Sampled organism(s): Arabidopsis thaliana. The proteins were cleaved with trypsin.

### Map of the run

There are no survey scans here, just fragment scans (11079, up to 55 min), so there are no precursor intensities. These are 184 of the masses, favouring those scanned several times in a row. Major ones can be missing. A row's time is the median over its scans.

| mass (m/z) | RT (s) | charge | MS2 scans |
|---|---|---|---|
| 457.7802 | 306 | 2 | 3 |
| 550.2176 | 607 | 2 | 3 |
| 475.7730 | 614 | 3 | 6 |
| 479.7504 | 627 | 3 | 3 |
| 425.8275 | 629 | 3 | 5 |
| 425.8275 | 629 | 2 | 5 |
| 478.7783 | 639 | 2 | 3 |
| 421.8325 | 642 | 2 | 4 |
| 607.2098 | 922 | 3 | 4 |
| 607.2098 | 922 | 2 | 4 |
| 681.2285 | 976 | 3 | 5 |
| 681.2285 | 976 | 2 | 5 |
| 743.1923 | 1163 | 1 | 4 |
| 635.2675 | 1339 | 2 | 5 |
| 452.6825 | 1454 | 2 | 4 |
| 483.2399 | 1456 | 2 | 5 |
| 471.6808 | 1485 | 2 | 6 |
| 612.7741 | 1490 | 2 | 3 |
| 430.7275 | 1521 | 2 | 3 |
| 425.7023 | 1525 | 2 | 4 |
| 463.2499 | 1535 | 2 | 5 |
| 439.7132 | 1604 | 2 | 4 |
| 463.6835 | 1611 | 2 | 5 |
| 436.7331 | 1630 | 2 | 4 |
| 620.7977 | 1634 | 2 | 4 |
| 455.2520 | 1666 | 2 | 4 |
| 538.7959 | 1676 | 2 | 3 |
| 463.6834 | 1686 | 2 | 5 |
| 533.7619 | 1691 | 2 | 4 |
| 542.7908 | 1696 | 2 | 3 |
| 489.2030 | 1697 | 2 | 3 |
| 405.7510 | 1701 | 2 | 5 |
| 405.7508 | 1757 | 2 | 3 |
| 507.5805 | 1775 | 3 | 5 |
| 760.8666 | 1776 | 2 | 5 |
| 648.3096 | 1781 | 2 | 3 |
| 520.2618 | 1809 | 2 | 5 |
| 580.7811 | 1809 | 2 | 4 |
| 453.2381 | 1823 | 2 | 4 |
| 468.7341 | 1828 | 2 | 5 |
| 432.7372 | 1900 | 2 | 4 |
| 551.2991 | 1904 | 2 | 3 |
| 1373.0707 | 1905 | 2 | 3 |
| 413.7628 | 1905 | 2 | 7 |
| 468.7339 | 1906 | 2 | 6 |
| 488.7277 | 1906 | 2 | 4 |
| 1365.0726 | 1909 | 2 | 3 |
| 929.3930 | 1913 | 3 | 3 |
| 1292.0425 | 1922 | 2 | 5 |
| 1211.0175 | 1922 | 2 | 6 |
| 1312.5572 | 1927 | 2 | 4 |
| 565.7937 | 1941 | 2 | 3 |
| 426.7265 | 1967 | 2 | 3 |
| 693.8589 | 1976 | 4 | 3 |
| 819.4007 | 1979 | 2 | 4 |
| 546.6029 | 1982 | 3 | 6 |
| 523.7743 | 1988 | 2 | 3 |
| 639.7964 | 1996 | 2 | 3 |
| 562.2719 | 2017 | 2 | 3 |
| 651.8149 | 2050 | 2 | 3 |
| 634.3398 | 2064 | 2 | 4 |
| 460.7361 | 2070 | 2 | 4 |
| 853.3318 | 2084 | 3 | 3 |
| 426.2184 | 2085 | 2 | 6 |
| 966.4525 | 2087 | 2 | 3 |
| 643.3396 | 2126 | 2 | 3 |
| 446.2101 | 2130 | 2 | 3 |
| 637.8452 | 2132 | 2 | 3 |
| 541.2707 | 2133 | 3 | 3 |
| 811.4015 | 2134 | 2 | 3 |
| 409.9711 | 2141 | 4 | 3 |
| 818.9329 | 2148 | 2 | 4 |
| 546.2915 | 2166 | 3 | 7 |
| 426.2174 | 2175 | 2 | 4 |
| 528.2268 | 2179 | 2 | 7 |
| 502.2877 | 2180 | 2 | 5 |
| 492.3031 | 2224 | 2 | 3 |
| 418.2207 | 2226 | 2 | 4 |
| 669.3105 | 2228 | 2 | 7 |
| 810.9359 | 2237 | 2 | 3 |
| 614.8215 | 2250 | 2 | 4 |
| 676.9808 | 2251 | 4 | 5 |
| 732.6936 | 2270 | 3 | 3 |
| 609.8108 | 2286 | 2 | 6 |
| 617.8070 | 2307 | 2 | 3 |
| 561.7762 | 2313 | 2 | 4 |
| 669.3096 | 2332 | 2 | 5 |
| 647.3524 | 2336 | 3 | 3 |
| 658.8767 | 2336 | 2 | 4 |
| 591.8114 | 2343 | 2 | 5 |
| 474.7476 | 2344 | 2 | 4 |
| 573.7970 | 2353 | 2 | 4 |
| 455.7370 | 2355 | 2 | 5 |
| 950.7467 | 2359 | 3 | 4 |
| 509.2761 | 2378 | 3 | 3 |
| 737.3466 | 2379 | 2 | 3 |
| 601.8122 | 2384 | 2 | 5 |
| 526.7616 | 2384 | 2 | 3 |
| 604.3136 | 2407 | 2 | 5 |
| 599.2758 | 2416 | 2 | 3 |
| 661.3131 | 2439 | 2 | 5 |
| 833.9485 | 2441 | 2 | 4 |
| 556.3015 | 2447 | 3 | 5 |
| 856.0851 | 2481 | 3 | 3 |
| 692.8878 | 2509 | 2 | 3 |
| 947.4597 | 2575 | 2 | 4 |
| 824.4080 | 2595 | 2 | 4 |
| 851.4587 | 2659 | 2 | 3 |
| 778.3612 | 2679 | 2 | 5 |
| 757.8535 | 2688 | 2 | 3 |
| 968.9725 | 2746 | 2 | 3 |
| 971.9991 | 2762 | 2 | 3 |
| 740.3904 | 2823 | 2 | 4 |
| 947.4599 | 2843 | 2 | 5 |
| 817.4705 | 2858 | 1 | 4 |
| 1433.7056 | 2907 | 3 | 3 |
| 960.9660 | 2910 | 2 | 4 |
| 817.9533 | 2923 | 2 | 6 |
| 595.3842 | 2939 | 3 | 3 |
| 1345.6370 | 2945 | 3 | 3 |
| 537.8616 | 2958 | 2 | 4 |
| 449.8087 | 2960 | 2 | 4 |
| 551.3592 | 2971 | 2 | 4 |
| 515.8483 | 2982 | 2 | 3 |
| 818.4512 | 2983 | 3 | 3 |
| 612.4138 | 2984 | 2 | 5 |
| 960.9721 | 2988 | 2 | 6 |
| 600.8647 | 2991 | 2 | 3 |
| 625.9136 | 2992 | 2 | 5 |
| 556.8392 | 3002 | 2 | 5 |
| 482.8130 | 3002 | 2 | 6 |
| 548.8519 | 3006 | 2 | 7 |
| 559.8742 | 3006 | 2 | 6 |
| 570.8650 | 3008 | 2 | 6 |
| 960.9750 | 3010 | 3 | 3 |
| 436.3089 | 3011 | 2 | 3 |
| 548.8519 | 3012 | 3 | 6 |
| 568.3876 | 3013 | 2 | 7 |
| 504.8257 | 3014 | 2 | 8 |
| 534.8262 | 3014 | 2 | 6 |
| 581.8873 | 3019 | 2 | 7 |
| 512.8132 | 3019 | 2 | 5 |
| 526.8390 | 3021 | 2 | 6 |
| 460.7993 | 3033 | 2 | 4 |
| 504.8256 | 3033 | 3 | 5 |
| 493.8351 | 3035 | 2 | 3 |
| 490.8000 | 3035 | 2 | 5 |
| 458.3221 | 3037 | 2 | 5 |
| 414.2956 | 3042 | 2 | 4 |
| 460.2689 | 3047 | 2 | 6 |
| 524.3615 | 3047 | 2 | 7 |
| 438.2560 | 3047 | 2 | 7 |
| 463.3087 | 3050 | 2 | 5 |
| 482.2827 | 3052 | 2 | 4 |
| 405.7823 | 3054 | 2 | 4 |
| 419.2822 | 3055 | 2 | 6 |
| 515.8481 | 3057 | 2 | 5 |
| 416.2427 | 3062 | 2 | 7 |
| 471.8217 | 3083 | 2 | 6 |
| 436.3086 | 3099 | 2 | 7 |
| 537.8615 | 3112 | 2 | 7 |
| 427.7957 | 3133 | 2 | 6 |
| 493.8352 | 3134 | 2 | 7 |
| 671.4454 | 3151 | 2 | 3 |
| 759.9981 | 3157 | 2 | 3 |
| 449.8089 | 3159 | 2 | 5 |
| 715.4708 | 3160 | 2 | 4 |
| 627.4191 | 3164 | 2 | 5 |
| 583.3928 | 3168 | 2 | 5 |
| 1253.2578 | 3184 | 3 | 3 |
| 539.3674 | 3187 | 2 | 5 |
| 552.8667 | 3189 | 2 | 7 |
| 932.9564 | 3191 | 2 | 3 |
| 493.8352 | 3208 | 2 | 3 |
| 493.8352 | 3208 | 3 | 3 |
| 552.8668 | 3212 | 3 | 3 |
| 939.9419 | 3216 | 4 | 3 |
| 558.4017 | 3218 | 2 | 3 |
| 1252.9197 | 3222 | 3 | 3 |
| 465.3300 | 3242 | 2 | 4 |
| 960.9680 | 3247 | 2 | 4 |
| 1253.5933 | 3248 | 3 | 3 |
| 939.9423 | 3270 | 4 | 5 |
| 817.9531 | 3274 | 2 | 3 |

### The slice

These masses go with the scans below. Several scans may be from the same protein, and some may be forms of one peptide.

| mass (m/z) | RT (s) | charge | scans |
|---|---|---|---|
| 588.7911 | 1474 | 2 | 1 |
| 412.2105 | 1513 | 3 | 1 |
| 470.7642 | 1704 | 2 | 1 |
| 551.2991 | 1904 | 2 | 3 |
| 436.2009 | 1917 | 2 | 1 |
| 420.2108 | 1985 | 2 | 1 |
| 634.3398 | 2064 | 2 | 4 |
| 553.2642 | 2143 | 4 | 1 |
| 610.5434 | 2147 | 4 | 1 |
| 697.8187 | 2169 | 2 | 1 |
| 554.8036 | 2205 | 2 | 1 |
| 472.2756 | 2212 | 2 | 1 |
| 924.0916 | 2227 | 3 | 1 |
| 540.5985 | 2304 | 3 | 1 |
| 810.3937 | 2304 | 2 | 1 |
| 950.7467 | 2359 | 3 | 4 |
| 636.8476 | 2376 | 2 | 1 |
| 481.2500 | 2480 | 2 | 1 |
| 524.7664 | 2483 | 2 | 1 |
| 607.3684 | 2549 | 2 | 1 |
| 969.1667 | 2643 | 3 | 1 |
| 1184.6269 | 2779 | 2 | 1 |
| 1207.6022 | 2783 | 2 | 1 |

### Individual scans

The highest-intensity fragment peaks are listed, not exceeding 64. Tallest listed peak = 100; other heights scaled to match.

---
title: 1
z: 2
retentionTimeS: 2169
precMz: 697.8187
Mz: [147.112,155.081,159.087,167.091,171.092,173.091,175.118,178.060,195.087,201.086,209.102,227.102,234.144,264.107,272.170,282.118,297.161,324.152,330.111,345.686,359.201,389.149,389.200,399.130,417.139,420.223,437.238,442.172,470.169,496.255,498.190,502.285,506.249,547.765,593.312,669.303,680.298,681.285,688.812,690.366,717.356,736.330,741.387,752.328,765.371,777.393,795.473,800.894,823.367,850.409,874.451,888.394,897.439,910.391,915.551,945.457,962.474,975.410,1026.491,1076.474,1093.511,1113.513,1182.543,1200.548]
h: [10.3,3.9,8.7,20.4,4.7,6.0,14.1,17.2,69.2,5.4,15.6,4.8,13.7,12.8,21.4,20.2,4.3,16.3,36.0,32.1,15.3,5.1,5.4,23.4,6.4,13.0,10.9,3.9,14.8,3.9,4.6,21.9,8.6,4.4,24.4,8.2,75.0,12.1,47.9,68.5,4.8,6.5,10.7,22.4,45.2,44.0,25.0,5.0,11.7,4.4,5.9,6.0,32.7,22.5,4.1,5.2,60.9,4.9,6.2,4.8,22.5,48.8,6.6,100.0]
Best match: GHSSEGYGLSWSK
Assignment confidence: 0.99
Source protein: Histone-binding protein MSI1 (MSI1, O22467)
Assignments: y1 147.112, a2 167.091, b2 195.087, y2 234.144, b3-H2O 264.107, b3 282.118, y3 420.223, b5 498.190, y12++ 669.303, p-H2O++ 688.812, b9 888.394, y8 897.439, b10 975.410, y9 1026.491, y10 1113.513, y11-H2O 1182.543, y11 1200.548

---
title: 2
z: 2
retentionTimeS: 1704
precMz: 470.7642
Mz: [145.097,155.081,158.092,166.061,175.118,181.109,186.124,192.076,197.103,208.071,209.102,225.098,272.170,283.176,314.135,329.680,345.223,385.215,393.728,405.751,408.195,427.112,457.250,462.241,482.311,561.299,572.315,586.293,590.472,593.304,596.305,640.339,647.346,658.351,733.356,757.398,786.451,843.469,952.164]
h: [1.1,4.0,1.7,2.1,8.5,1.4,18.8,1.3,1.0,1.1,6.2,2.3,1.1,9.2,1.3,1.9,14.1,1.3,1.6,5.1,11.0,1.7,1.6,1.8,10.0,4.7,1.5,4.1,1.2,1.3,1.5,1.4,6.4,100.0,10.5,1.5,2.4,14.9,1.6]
Best match: PGKPTDLGR
Assignment confidence: 0.99
Source protein: Clathrin light chain 1 (At2g20760, Q9SKU1)
Assignments: b2 155.081, y1-NH3 158.092, y1 175.118, int. GK 186.124, b3 283.176, int. PTD 314.135, y6++ 329.680, y3 345.223, y7-NH3++ 385.215, y7++ 393.728, y5 561.299, b6 596.305, y6-H2O 640.339, y6 658.351, y7 786.451, y8 843.469

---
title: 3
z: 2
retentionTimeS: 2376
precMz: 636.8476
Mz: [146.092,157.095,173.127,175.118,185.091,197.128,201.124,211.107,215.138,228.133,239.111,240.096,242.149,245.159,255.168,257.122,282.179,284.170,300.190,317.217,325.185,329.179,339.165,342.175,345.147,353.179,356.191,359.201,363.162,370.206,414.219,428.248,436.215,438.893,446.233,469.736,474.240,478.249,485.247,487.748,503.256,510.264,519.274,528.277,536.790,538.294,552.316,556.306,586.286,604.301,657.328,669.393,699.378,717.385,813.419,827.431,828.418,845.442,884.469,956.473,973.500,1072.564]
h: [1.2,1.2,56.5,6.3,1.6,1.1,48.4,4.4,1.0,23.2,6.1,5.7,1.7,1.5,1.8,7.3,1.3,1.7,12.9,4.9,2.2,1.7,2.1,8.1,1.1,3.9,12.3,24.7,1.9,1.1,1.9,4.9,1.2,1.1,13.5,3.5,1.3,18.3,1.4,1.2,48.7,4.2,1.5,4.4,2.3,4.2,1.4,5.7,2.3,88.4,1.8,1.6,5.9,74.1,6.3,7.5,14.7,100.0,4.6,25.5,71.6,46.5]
Best match: SIVQQLTGSPSR
Assignment confidence: 0.99
Source protein: Protein HAIKU1 (IKU1, O82170)
Assignments: int. SP-CO 157.095, a2 173.127, y1 175.118, int. SP 185.091, int. LT-H2O 197.128, b2 201.124, int. LT 215.138, int. VQ 228.133, int. QL 242.149, int. QQ 257.122, b3-H2O 282.179, b3 300.190, y3-NH3 342.175, int. VQQ 356.191, y3 359.201, int. QQL 370.206, y8-H2O++ 414.219, b4 428.248, y4 446.233, y9-H2O++ 478.249, y5-H2O 485.247, y5 503.256, y10-NH3++ 528.277, y10++ 536.790, b5-H2O 538.294, b5 556.306, y6-H2O 586.286, y6 604.301, b6 669.393, y7-H2O 699.378, y7 717.385, y8-H2O 827.431, y8-NH3 828.418, y8 845.442, y9-NH3 956.473, y9 973.500, y10 1072.564

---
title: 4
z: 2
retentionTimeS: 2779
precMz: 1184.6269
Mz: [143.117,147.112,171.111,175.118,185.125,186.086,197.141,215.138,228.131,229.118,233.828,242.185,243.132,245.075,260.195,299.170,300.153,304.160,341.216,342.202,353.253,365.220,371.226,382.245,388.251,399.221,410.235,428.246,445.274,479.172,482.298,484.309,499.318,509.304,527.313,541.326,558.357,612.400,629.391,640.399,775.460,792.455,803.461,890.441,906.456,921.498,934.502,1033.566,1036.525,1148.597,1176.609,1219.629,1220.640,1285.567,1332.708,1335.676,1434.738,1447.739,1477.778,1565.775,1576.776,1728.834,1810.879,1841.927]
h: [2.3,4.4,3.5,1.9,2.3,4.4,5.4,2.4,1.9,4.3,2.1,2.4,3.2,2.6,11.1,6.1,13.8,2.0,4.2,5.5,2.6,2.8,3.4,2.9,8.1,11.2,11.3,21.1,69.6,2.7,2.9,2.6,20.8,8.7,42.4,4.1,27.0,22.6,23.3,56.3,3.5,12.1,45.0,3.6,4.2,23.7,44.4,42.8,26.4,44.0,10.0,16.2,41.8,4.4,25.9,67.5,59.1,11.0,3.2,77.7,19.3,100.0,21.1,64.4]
Best match: KGIEVLYMVDAIDEYAIGQLK
Assignment confidence: 0.99
Source protein: Heat shock protein 90-3 (HSP90-3, P51818) (or a close relative)
Assignments: int. GI-CO 143.117, y1 147.112, int. GI 171.111, int. AI 185.125, int. GQ 186.086, int. IE-CO 215.138, int. EV 229.118, y2-H2O 242.185, int. IE 243.132, int. DE 245.075, y2 260.195, int. IGQ 299.170, int. GIE 300.153, int. IEV 342.202, y3-NH3 371.226, y3 388.251, int. GIEV 399.221, b4-H2O 410.235, b4 428.246, y4 445.274, int. DEYA 479.172, a5 499.318, b5-H2O 509.304, b5 527.313, y5-NH3 541.326, y5 558.357, a6 612.400, y6 629.391, b6 640.399, a7 775.460, y7 792.455, b7 803.461, y8 921.498, b8 934.502, b9 1033.566, y9 1036.525, b10 1148.597, b11 1219.629, y11 1220.640, b12 1332.708, y12 1335.676, y13 1434.738, b13 1447.739, y14 1565.775, b14 1576.776, y15 1728.834, b16 1810.879, y16 1841.927

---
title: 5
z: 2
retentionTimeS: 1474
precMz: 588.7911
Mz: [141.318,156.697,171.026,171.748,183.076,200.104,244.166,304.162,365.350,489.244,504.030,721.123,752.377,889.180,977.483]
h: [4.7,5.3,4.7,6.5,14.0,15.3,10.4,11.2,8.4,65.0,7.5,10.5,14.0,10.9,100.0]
Best match: AQPQHQENPK
Assignment confidence: 0.75
Source protein: hypothetical protein (AT9943_LOCUS19749, A0A7G2FG86), if the peptide is right
Assignments: b2-NH3 183.076, b2 200.104, y2 244.166, y8++ 489.244, y6 752.377, y8 977.483

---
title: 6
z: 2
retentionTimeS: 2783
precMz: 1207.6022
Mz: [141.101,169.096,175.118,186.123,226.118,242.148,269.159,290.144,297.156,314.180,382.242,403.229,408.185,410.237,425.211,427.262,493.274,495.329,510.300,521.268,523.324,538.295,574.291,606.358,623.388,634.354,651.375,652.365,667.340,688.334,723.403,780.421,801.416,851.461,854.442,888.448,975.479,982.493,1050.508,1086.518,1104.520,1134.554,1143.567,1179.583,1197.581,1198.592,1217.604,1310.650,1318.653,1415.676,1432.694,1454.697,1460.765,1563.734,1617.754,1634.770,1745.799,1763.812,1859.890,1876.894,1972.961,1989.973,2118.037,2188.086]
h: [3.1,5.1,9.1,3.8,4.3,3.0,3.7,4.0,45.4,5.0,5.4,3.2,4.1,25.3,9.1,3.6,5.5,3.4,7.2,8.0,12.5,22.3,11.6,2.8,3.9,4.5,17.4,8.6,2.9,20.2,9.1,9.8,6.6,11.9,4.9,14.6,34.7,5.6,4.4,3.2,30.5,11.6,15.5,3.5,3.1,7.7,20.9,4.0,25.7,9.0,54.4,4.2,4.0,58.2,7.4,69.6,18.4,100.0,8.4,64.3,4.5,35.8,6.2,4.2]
Best match: GAPAQLIEAMNTLESSINGNLDR
Assignment confidence: 0.99
Source protein: Vacuolar-sorting protein BRO1 (BRO1, F4HXZ1)
Assignments: int. AP-CO 141.101, int. AP 169.096, y1 175.118, b3 226.118, int. QL 242.148, a4 269.159, y2 290.144, b4 297.156, y3 403.229, b5-NH3 408.185, int. PAQL 410.237, b5 425.211, a6 510.300, b6-NH3 521.268, int. PAQLI 523.324, b6 538.295, y5 574.291, a7 623.388, b7-NH3 634.354, b7 651.375, int. PAQLIE 652.365, y6 688.334, b8 780.421, y7 801.416, b9 851.461, y8 888.448, y9 975.479, b10 982.493, y19-H2O++ 1050.508, y10-H2O 1086.518, y10 1104.520, y21-H2O++ 1134.554, y21++ 1143.567, b12-H2O 1179.583, b12 1197.581, p-H2O++ 1198.592, y11 1217.604, y12 1318.653, y13-NH3 1415.676, y13 1432.694, y14 1563.734, y15-NH3 1617.754, y15 1634.770, y16-H2O 1745.799, y16 1763.812, y17 1876.894, y18-NH3 1972.961, y18 1989.973, y19 2118.037

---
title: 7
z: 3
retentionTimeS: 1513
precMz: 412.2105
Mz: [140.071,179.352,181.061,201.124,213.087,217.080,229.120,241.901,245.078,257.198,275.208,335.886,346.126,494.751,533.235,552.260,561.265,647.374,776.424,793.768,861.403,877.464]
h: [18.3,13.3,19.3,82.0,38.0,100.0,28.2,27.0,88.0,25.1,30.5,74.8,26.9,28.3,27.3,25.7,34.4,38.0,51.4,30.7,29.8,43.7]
Best match: LDETEDEKKK
Assignment confidence: 0.99
Source protein: Heat shock protein 90-3 (HSP90-3, P51818) (or a close relative)
Assignments: a2 201.124, int. DE-CO 217.080, b2 229.120, int. DE 245.078, y2-H2O 257.198, y2 275.208, int. DET 346.126, y8-H2O++ 494.751, y9-H2O++ 552.260, y9++ 561.265, y5 647.374, y6 776.424, y7 877.464

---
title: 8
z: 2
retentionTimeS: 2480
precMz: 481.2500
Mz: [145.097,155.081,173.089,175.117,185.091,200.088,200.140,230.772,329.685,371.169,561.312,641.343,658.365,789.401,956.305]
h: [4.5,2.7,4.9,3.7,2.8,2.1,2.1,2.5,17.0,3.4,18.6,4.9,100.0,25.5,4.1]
Best match: ATMPSWIR
Assignment confidence: 0.99
Source protein: DEAD-box ATP-dependent RNA helicase 53, mitochondrial (RH53, Q9LUW5) (or a close relative)
Assignments: a2 145.097, b2-H2O 155.081, b2 173.089, y1 175.117, int. PS 185.091, y5++ 329.685, int. PSW 371.169, y4 561.312, y5-NH3 641.343, y5 658.365, y6 789.401

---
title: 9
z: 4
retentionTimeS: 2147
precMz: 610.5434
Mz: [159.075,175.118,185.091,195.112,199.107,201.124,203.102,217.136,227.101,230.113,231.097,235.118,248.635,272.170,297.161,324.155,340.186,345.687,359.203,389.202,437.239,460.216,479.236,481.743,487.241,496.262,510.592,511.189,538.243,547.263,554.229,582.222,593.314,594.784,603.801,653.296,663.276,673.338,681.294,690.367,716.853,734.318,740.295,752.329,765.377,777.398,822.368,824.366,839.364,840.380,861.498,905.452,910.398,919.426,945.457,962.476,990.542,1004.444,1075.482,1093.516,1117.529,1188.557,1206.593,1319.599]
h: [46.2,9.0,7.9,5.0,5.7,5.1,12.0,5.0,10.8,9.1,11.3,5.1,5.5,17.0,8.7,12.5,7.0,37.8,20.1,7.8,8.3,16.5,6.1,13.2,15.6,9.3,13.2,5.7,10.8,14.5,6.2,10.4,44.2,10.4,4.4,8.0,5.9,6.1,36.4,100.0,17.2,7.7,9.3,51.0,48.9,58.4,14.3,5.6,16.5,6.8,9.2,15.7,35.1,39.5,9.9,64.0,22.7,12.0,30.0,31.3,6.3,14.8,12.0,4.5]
Best match: SAASDGNHVAPPELMGQSPPHSPR
Assignment confidence: 0.99
Source protein: SNF1-related protein kinase regulatory subunit beta-2 (KINB2, Q9SCY5)
Assignments: b2 159.075, y1 175.118, int. SP 185.091, int. PP 195.112, int. PE-CO 199.107, int. PE 227.101, b3 230.113, int. PH 235.118, y4++ 248.635, y2 272.170, y5++ 297.161, int. PPE 324.155, int. PEL 340.186, y6++ 345.687, y3 359.203, y7++ 389.202, int. PPEL 437.239, y4-NH3 479.236, y9++ 481.743, y4 496.262, y14+++ 510.592, y10++ 547.263, y5 593.314, y11++ 603.801, y6-NH3 673.338, y6 690.367, y13++ 716.853, b8 740.295, y14++ 765.377, y7 777.398, b9 839.364, y8 905.452, b10 910.398, y9-NH3 945.457, y9 962.476, b22-H2O++ 1075.482, y10 1093.516, y11 1206.593

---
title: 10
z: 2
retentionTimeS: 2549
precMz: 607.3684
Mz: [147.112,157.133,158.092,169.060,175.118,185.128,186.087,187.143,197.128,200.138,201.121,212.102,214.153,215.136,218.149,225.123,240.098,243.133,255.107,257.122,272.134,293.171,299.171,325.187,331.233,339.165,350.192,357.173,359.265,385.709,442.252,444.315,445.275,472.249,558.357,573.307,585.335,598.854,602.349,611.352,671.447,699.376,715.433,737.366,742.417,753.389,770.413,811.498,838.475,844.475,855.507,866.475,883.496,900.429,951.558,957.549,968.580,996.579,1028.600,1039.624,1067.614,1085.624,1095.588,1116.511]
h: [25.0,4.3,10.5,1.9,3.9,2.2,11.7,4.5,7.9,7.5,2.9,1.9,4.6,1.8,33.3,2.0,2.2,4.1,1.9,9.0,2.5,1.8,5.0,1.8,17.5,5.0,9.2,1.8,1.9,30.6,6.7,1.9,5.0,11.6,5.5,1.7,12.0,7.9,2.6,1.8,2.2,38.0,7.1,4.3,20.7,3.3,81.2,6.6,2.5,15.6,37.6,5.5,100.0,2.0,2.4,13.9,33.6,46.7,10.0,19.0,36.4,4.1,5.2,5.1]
Best match: RDSLINALLAK
Assignment confidence: 0.99
Source protein: Trihelix transcription factor GT-3b (GT-3B, O80450)
Assignments: y1 147.112, int. AL-CO 157.133, int. NA-CO 158.092, int. AL 185.128, int. NA 186.087, y2-H2O 200.138, y2-NH3 201.121, y2 218.149, b2-NH3 255.107, b2 272.134, b5++ 293.171, int. INA 299.171, y3 331.233, b6++ 350.192, b7++ 385.709, b8++ 442.252, y4 444.315, b4 472.249, b5 585.335, p-NH3++ 598.854, b6 699.376, a7 742.417, b7-NH3 753.389, b7 770.413, a8 855.507, b8-NH3 866.475, b8 883.496, a9 968.580, b9 996.579, a10 1039.624, b10 1067.614

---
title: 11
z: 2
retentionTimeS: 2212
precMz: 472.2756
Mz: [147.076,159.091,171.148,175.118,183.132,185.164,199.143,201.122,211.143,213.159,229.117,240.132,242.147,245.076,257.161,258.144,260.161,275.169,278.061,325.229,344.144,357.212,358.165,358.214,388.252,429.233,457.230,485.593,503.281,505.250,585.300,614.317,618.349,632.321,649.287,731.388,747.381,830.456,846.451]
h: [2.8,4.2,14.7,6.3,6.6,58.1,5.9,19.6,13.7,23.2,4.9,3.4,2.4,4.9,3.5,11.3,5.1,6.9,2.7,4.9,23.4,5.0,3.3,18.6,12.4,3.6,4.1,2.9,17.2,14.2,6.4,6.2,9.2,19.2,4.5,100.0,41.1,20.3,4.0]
Best match: LVVEDLQK
Assignment confidence: 0.99
Source protein: Splicing factor SF3a60 homolog (ATO, Q9FG01)
Assignments: int. VV-CO 171.148, a2 185.164, int. VV 199.143, int. VE-CO 201.122, b2 213.159, int. VE 229.117, int. LQ 242.147, int. ED 245.076, y2-H2O 257.161, y2-NH3 258.144, y2 275.169, int. VED 344.144, y3 388.252, int. VEDL 457.230, y4 503.281, y5-H2O 614.317, y5 632.321, y6 731.388, y7 830.456

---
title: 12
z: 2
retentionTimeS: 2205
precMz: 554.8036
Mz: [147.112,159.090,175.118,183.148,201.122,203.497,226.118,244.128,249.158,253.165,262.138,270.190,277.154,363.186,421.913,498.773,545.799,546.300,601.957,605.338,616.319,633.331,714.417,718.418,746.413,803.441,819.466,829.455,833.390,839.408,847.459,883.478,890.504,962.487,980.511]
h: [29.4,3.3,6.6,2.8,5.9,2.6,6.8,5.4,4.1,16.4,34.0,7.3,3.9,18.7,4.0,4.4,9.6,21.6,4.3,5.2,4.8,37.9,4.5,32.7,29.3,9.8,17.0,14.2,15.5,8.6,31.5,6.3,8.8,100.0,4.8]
Best match: IRFESLTDK
Assignment confidence: 0.99
Source protein: Heat shock protein 90-3 (HSP90-3, P51818) (or a close relative)
Assignments: y1 147.112, int. SL 201.122, y2-H2O 244.128, b2-NH3 253.165, y2 262.138, b2 270.190, y3 363.186, p-H2O++ 545.799, b4 546.300, a5 605.338, b5 633.331, a6 718.418, b6 746.413, a7 819.466, b7-H2O 829.455, y7 839.408, b7 847.459, b8 962.487

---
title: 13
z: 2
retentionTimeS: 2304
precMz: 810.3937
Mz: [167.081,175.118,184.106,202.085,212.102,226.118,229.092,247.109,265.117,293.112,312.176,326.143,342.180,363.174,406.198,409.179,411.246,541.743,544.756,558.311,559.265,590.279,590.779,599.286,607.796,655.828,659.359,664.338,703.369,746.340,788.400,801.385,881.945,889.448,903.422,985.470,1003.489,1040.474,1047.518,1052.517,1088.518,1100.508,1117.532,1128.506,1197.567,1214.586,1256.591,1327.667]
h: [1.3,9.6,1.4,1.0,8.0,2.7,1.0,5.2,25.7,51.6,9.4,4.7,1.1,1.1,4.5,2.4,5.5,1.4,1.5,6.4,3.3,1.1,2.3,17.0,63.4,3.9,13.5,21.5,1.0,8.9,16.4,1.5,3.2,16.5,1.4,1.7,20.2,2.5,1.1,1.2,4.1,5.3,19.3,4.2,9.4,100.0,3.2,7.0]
Best match: YELPNNTETFVHR
Assignment confidence: 0.99
Source protein: DEAD-box ATP-dependent RNA helicase 53, mitochondrial (RH53, Q9LUW5) (or a close relative)
Assignments: y1 175.118, int. PN-CO 184.106, int. PN 212.102, int. NN 229.092, a2 265.117, b2 293.112, y2 312.176, int. PNN 326.143, b3 406.198, y3 411.246, y4 558.311, y9++ 559.265, y10++ 607.796, y11-NH3++ 655.828, y5 659.359, y11++ 664.338, y6 788.400, p-H2O++ 801.385, y7 889.448, y8-H2O 985.470, y8 1003.489, y9-NH3 1100.508, y9 1117.532, y10-NH3 1197.567, y10 1214.586, y11 1327.667

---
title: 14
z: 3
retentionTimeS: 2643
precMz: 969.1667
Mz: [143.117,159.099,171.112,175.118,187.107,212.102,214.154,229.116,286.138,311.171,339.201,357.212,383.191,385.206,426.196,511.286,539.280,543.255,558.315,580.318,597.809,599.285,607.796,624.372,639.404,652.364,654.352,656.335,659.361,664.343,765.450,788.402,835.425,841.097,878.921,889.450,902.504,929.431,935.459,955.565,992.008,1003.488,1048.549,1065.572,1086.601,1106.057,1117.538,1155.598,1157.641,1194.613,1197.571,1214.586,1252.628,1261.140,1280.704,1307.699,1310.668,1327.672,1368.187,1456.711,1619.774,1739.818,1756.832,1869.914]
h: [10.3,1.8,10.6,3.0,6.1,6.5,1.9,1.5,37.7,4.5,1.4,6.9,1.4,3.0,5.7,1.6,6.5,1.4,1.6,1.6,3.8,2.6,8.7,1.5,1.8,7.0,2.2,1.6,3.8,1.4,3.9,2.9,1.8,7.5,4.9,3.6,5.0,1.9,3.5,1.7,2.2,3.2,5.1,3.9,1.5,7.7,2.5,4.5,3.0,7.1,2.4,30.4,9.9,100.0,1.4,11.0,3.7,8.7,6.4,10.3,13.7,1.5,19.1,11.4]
Compared with scan 13, this peptide measures about 1285.71 Da heavier. Shared peaks include that scan's y6, y7, y8, y9, y10, y10++, y11 and y11++.
Best match: GLDVPNVDLIIHYELPNNTETFVHR
Assignment confidence: 0.99
Source protein: DEAD-box ATP-dependent RNA helicase 53, mitochondrial (RH53, Q9LUW5)
Assignments: a2 143.117, b2 171.112, y1 175.118, int. PN 212.102, int. LD 229.116, b3 286.138, int. VPN 311.171, a4 357.212, b4 385.206, int. DVPN 426.196, int. PNVDL 539.280, int. IHYE 543.255, y4 558.315, y10-NH3++ 599.285, y10++ 607.796, int. PNVDLI 652.364, y5 659.361, y11++ 664.343, y6 788.402, y14++ 878.921, y7 889.450, y15++ 935.459, y16++ 992.008, y8 1003.488, y17++ 1048.549, y18++ 1106.057, y9 1117.538, y19++ 1155.598, y10 1214.586, y21-NH3++ 1252.628, y21++ 1261.140, y22++ 1310.668, y11 1327.672, y23++ 1368.187, y12 1456.711, y13 1619.774, y14-NH3 1739.818, y14 1756.832, y15 1869.914

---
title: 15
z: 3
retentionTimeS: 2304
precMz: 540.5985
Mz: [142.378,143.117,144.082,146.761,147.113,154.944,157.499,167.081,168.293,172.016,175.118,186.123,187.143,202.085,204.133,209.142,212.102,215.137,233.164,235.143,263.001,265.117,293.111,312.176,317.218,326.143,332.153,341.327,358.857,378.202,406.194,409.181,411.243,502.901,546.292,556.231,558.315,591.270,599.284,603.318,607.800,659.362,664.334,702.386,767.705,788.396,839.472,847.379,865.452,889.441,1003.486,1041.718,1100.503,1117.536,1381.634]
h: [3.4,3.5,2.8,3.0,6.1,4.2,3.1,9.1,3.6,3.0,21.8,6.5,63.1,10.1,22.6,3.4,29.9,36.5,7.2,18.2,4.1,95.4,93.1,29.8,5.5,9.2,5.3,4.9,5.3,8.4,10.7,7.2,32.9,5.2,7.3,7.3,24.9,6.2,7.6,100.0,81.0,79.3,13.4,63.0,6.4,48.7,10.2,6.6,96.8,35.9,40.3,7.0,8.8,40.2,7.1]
Same neutral mass as scan 13, in a different charge state and at about the same time. Shared peaks include that scan's y4, y5, y6, y7, y8, y9, y10++ and y11++.
Best match: YELPNNTETFVHR
Assignment confidence: 0.99
Source protein: DEAD-box ATP-dependent RNA helicase 53, mitochondrial (RH53, Q9LUW5) (or a close relative)
Assignments: y1 175.118, int. PN 212.102, a2 265.117, b2 293.111, y2 312.176, int. PNN 326.143, a3 378.202, b3 406.194, y3 411.243, int. PNNTE 556.231, y4 558.315, b5-H2O 599.284, y10++ 607.800, y5 659.362, y11++ 664.334, y6 788.396, y7 889.441, y8 1003.486, y9-NH3 1100.503, y9 1117.536

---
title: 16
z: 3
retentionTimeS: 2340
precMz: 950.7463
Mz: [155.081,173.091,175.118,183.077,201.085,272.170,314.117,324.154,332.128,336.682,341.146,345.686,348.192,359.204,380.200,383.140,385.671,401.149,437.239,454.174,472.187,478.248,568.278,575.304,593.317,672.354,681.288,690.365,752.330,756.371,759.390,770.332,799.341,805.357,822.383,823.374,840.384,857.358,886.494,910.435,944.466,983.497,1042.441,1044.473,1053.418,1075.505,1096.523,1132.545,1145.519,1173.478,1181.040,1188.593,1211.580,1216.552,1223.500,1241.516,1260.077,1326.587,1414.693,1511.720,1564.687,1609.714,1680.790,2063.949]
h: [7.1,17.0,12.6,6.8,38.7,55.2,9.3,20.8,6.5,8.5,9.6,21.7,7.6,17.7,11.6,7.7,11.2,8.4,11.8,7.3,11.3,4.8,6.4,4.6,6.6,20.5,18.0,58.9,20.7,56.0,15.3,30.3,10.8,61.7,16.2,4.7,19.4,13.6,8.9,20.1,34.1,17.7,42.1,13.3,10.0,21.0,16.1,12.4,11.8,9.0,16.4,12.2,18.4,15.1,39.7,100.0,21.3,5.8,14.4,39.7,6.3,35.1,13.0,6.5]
Best match: EAMSAASDGNHVAPPELMGQSPPHS[Phospho]PR
Assignment confidence: 0.55
Competing matches: EAMSAASDGNHVAPPELMGQS[Phospho]PPHSPR - 0.35
The peaks do not settle the modification site.
Source protein: SNF1-related protein kinase regulatory subunit beta-2 (KINB2, Q9SCY5)
Assignments under the best match: a2 173.091, y1 175.118, b2-H2O 183.077, b2 201.085, y2 272.170, b3-H2O 314.117, int. PPE 324.154, b3 332.128, y6-H3PO4++ 336.682, y7-H3PO4++ 380.200, y6++ 385.671, b4-H2O 401.149, int. PPEL 437.239, b5-H2O 472.187, y4-H3PO4 478.248, int. PPELM 568.278, y5-H3PO4 575.304, y6-H3PO4 672.354, y6-H2O 752.330, y14-H3PO4++ 756.371, y7-H3PO4 759.390, y6 770.332, y14++ 805.357, y7 857.358, y9-H3PO4 944.466, y9 1042.441, y19++ 1044.473, b11-H2O 1053.418, y10-H3PO4 1075.505, y21-H3PO4++ 1096.523, y21++ 1145.519, y10 1173.478, y22++ 1181.040, y11-H3PO4 1188.593, y23++ 1216.552, b13-H2O 1223.500, b13 1241.516, y24++ 1260.077, y13-H3PO4 1414.693, y14-H3PO4 1511.720, b16 1564.687, y14 1609.714

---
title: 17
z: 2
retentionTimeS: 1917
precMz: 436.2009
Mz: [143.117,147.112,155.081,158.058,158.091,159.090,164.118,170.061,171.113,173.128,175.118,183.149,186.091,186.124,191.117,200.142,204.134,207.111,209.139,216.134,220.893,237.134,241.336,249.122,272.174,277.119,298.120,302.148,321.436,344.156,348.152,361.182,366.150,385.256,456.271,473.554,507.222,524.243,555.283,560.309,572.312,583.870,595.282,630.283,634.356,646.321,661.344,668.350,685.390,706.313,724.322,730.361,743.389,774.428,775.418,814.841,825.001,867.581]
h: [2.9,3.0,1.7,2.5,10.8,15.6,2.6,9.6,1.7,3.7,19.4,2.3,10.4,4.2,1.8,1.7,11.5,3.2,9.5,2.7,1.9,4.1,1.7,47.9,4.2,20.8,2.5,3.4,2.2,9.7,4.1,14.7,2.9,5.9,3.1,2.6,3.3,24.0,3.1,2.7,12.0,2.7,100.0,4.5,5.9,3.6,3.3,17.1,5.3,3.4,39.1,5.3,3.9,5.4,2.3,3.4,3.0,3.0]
Best match: FEAYGER
Assignment confidence: 0.99
Source protein: hypothetical protein (AT9943_LOCUS19749, A0A7G2FG86)
Assignments: y1-NH3 158.091, y1 175.118, a2 249.122, b2 277.119, y3-NH3 344.156, b3 348.152, y3 361.182, y4-NH3 507.222, y4 524.243, y5 595.282, y6-H2O 706.313, y6 724.322

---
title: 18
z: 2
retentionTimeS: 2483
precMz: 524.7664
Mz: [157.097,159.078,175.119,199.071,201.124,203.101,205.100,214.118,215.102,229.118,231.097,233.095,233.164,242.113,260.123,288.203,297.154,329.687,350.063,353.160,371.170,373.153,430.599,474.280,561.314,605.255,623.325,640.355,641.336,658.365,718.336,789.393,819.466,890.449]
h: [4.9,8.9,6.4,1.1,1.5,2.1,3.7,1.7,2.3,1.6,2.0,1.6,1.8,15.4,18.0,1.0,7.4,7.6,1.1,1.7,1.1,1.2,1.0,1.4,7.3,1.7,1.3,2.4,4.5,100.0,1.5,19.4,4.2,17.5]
Relative to scan 8, the neutral mass is about 87.03 Da heavier. Shared peaks include scan 8's y1, y4, y5 and y5++. Shifted by that mass: scan 8's b2 to 260.123 (b3 here).
Best match: SATMPSWIR
Assignment confidence: 0.99
Source protein: DEAD-box ATP-dependent RNA helicase 53, mitochondrial (RH53, Q9LUW5) (or a close relative)
Assignments: b2 159.078, y1 175.119, int. TM-CO 205.100, int. TM 233.095, b3-H2O 242.113, b3 260.123, y2 288.203, y5++ 329.687, int. PSW-H2O 353.160, int. PSW 371.170, b4-H2O 373.153, y3 474.280, y4 561.314, y5-H2O 640.355, y5-NH3 641.336, y5 658.365, y7 890.449

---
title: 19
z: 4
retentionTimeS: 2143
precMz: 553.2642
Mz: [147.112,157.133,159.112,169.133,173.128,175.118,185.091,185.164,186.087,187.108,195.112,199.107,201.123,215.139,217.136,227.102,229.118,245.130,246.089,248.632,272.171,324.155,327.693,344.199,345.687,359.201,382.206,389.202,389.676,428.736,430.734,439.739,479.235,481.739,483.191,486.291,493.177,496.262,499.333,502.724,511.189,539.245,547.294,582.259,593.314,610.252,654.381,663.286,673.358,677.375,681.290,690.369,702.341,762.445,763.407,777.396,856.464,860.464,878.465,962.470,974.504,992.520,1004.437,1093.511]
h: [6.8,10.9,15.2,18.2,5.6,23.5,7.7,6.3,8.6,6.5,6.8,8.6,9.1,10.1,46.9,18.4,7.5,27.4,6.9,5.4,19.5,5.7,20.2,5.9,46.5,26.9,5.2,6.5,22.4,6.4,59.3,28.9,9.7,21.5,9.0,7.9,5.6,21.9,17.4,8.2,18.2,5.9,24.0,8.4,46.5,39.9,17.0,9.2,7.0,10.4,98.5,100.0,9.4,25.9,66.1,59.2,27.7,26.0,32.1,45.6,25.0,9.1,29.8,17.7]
Relative to scan 9, this peptide measures about 229.12 Da lighter. Recurring here: that scan's y5, y6, y6++, y7, y7++, y9, y9++ and y10. Moved by the same mass: scan 9's b8 to 511.189 (b5 here), b9 to 610.252 (b6 here), b10 to 681.290 (b7 here).
Best match: SDGNHVAPPELMGQSPPHSPR
Assignment confidence: 0.99
Source protein: SNF1-related protein kinase regulatory subunit beta-2 (KINB2, Q9SCY5)
Assignments: y1 175.118, int. SP 185.091, int. GQ 186.087, int. PP 195.112, int. PE-CO 199.107, int. LM-CO 217.136, int. PE 227.102, int. LM 245.130, y4++ 248.632, y2 272.171, int. PPE 324.155, y6++ 345.687, y3 359.201, y7++ 389.202, b8++ 389.676, y4-NH3 479.235, y9++ 481.739, a5 483.191, b5-H2O 493.177, y4 496.262, b10++ 502.724, b5 511.189, a6 582.259, y5 593.314, b6 610.252, b7-H2O 663.286, b7 681.290, y6 690.369, y7 777.396, y9 962.470, b10 1004.437, y10 1093.511

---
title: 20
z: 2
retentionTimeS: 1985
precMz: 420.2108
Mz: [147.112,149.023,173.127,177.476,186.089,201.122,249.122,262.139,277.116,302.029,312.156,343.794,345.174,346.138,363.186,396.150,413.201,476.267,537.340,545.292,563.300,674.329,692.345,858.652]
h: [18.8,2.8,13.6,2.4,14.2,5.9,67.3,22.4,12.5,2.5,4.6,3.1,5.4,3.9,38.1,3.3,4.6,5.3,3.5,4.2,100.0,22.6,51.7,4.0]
Against scan 12, the neutral mass is about 269.19 Da lighter. Recurring here: that scan's y1, y2 and y3. Shifted by that mass: scan 12's b4 to 277.116 (b2 here).
Best match: FESLTDK
Assignment confidence: 0.99
Source protein: Heat shock protein 90-3 (HSP90-3, P51818) (or a close relative)
Assignments: y1 147.112, int. SL-CO 173.127, int. SL 201.122, a2 249.122, y2 262.139, b2 277.116, y3-H2O 345.174, b3-H2O 346.138, y3 363.186, y4 476.267, y5-H2O 545.292, y5 563.300, y6-H2O 674.329, y6 692.345

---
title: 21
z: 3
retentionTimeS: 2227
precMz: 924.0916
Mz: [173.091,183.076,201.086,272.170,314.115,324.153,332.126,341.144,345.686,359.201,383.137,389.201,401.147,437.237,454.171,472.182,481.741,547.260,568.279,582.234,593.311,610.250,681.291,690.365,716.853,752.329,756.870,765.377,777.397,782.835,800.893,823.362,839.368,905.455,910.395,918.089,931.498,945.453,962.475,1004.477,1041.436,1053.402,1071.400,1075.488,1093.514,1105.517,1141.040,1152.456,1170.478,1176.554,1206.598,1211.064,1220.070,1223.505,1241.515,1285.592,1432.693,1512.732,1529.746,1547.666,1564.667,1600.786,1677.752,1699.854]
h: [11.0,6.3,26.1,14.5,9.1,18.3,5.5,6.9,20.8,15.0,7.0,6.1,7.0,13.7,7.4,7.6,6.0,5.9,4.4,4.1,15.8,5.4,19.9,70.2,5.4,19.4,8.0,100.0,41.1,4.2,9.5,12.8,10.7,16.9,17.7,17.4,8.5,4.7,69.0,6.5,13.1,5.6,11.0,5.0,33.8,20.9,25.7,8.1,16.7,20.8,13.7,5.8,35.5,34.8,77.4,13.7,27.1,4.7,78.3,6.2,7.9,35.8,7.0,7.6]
Against scan 9, the neutral mass is about 331.11 Da heavier. The peaks in common include scan 9's y8, y9, y9++, y10, y10++, y11, y13++ and y14++. Moved by the same mass: that scan's b8 to 1071.400 (b11 here), b9 to 1170.478 (b12 here), b10 to 1241.515 (b13 here).
Best match: EAMSAASDGNHVAPPELMGQSPPHSPR
Assignment confidence: 0.99
Source protein: SNF1-related protein kinase regulatory subunit beta-2 (KINB2, Q9SCY5)
Assignments: a2 173.091, b2-H2O 183.076, b2 201.086, y2 272.170, b3-H2O 314.115, int. PPE 324.153, b3 332.126, y6++ 345.686, y3 359.201, y7++ 389.201, b4-H2O 401.147, int. PPEL 437.237, b5-H2O 472.182, y9++ 481.741, y10++ 547.260, int. PPELM 568.279, y5 593.311, y6 690.365, y13++ 716.853, y14-NH3++ 756.870, y14++ 765.377, y7 777.397, b16++ 782.835, y15++ 800.893, y8 905.455, p-H2O+++ 918.089, y9-NH3 945.453, y9 962.475, b11-H2O 1053.402, b11 1071.400, y10 1093.514, y21++ 1105.517, y22++ 1141.040, b12 1170.478, y23++ 1176.554, y11 1206.598, y24-H2O++ 1211.064, y24++ 1220.070, b13-H2O 1223.505, b13 1241.515, y25++ 1285.592, y13 1432.693, y14 1529.746, b16 1564.667, y15 1600.786, b17 1677.752, y16 1699.854

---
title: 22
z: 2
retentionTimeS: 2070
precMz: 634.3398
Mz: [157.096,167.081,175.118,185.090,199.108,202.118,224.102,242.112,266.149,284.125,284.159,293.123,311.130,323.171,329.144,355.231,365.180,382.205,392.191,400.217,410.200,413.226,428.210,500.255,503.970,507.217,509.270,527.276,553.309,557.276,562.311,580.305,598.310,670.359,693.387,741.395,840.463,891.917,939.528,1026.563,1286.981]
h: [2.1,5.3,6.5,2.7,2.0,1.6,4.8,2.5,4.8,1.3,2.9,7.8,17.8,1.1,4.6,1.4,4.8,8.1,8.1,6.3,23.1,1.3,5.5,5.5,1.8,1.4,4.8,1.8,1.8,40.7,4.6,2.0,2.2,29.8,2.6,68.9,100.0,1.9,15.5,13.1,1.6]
Best match: SGPSVVALGSTHR
Assignment confidence: 0.99
Source protein: SNF1-related protein kinase regulatory subunit beta-2 (KINB2, Q9SCY5)
Assignments: int. PS-CO 157.096, int. PS-H2O 167.081, y1 175.118, int. PS 185.090, b3-H2O 224.102, b3 242.112, int. PSV-H2O 266.149, int. PSV 284.159, b4-H2O 311.130, b4 329.144, a5 400.217, b5-H2O 410.200, y3 413.226, b5 428.210, y4 500.255, b6-H2O 509.270, b6 527.276, y11-H2O++ 553.309, y5 557.276, y11++ 562.311, b7-H2O 580.305, b7 598.310, y6 670.359, b8-H2O 693.387, y7 741.395, y8 840.463, y9 939.528, y10 1026.563

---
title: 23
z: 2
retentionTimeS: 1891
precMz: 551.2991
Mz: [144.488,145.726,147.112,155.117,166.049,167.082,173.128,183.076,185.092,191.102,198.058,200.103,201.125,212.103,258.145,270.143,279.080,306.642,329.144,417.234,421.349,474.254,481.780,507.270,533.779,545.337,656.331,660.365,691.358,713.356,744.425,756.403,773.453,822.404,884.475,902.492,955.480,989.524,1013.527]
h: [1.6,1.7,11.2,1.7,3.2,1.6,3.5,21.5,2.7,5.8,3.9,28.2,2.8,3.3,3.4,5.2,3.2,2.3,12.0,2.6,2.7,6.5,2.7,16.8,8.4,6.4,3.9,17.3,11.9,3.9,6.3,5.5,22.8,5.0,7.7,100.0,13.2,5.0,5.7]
Best match: AQELDRLEK
Assignment confidence: 0.99
Source protein: No apical meristem-associated C-terminal domain-containing protein (C24_LOCUS7555, A0A5S9WXN7)
Assignments: y1 147.112, b2-NH3 183.076, b2 200.103, y2-H2O 258.145, b3 329.144, y8-NH3++ 507.270, y4 545.337, y5 660.365, b6 713.356, y6 773.453, y7-H2O 884.475, y7 902.492, b8 955.480, y8-NH3 1013.527

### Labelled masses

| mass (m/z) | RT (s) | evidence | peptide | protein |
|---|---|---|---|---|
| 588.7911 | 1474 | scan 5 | AQPQHQENPK (uncertain) | hypothetical protein (A0A7G2FG86), if the peptide is right |
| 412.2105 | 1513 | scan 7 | LDETEDEKKK | HSP90-3 (or a close relative) |
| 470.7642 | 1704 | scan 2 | PGKPTDLGR | At2g20760 |
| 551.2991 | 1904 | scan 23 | AQELDRLEK | No apical meristem-associated C-terminal domain-containing protein (A0A5S9WXN7) |
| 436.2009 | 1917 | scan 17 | FEAYGER | hypothetical protein (A0A7G2FG86) |
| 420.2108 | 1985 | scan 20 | FESLTDK | HSP90-3 (or a close relative) |
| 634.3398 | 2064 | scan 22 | SGPSVVALGSTHR | KINB2 |
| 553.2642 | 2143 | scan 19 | SDGNHVAPPELMGQSPPHSPR | KINB2 |
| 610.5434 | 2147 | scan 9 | SAASDGNHVAPPELMGQSPPHSPR | KINB2 |
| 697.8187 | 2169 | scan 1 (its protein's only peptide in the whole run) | GHSSEGYGLSWSK | MSI1 (rests on one peptide) |
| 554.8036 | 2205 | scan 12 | IRFESLTDK | HSP90-3 (or a close relative) |
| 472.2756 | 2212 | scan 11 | LVVEDLQK | ATO |
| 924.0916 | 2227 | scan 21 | EAMSAASDGNHVAPPELMGQSPPHSPR | KINB2 |
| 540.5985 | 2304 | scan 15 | YELPNNTETFVHR | RH53 (or a close relative) |
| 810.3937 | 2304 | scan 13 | YELPNNTETFVHR | RH53 (or a close relative) |
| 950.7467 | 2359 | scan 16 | EAMSAASDGNHVAPPELMGQSPPHS[Phospho]PR (site uncertain) | KINB2 |
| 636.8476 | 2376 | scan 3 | SIVQQLTGSPSR | IKU1 |
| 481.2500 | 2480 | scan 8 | ATMPSWIR | RH53 (or a close relative) |
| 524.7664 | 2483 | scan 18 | SATMPSWIR | RH53 (or a close relative) |
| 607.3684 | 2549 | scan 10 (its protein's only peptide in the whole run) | RDSLINALLAK | GT-3B (rests on one peptide) |
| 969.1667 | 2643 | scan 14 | GLDVPNVDLIIHYELPNNTETFVHR | RH53 |
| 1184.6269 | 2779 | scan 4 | KGIEVLYMVDAIDEYAIGQLK | HSP90-3 (or a close relative) |
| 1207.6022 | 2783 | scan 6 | GAPAQLIEAMNTLESSINGNLDR | BRO1 |

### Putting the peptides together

- Scans 4, 7, 12 and 20: 4 peptides of Heat shock protein 90-3 (HSP90-3, P51818). These scans cover residues 46-54, 485-505 and 522-531 of its 699 residues. Each could also come from a close relative.
- Scans 8, 13, 14, 15 and 18: 4 peptides of DEAD-box ATP-dependent RNA helicase 53, mitochondrial (RH53, Q9LUW5). These scans cover residues 288-296 and 411-435 of its 616 residues. 3 of the peptides could also come from a close relative.
- Scans 9, 16, 19, 21 and 22: 4 peptides of SNF1-related protein kinase regulatory subunit beta-2 (KINB2, Q9SCY5). These scans cover residues 29-55 and 261-273 of its 289 residues.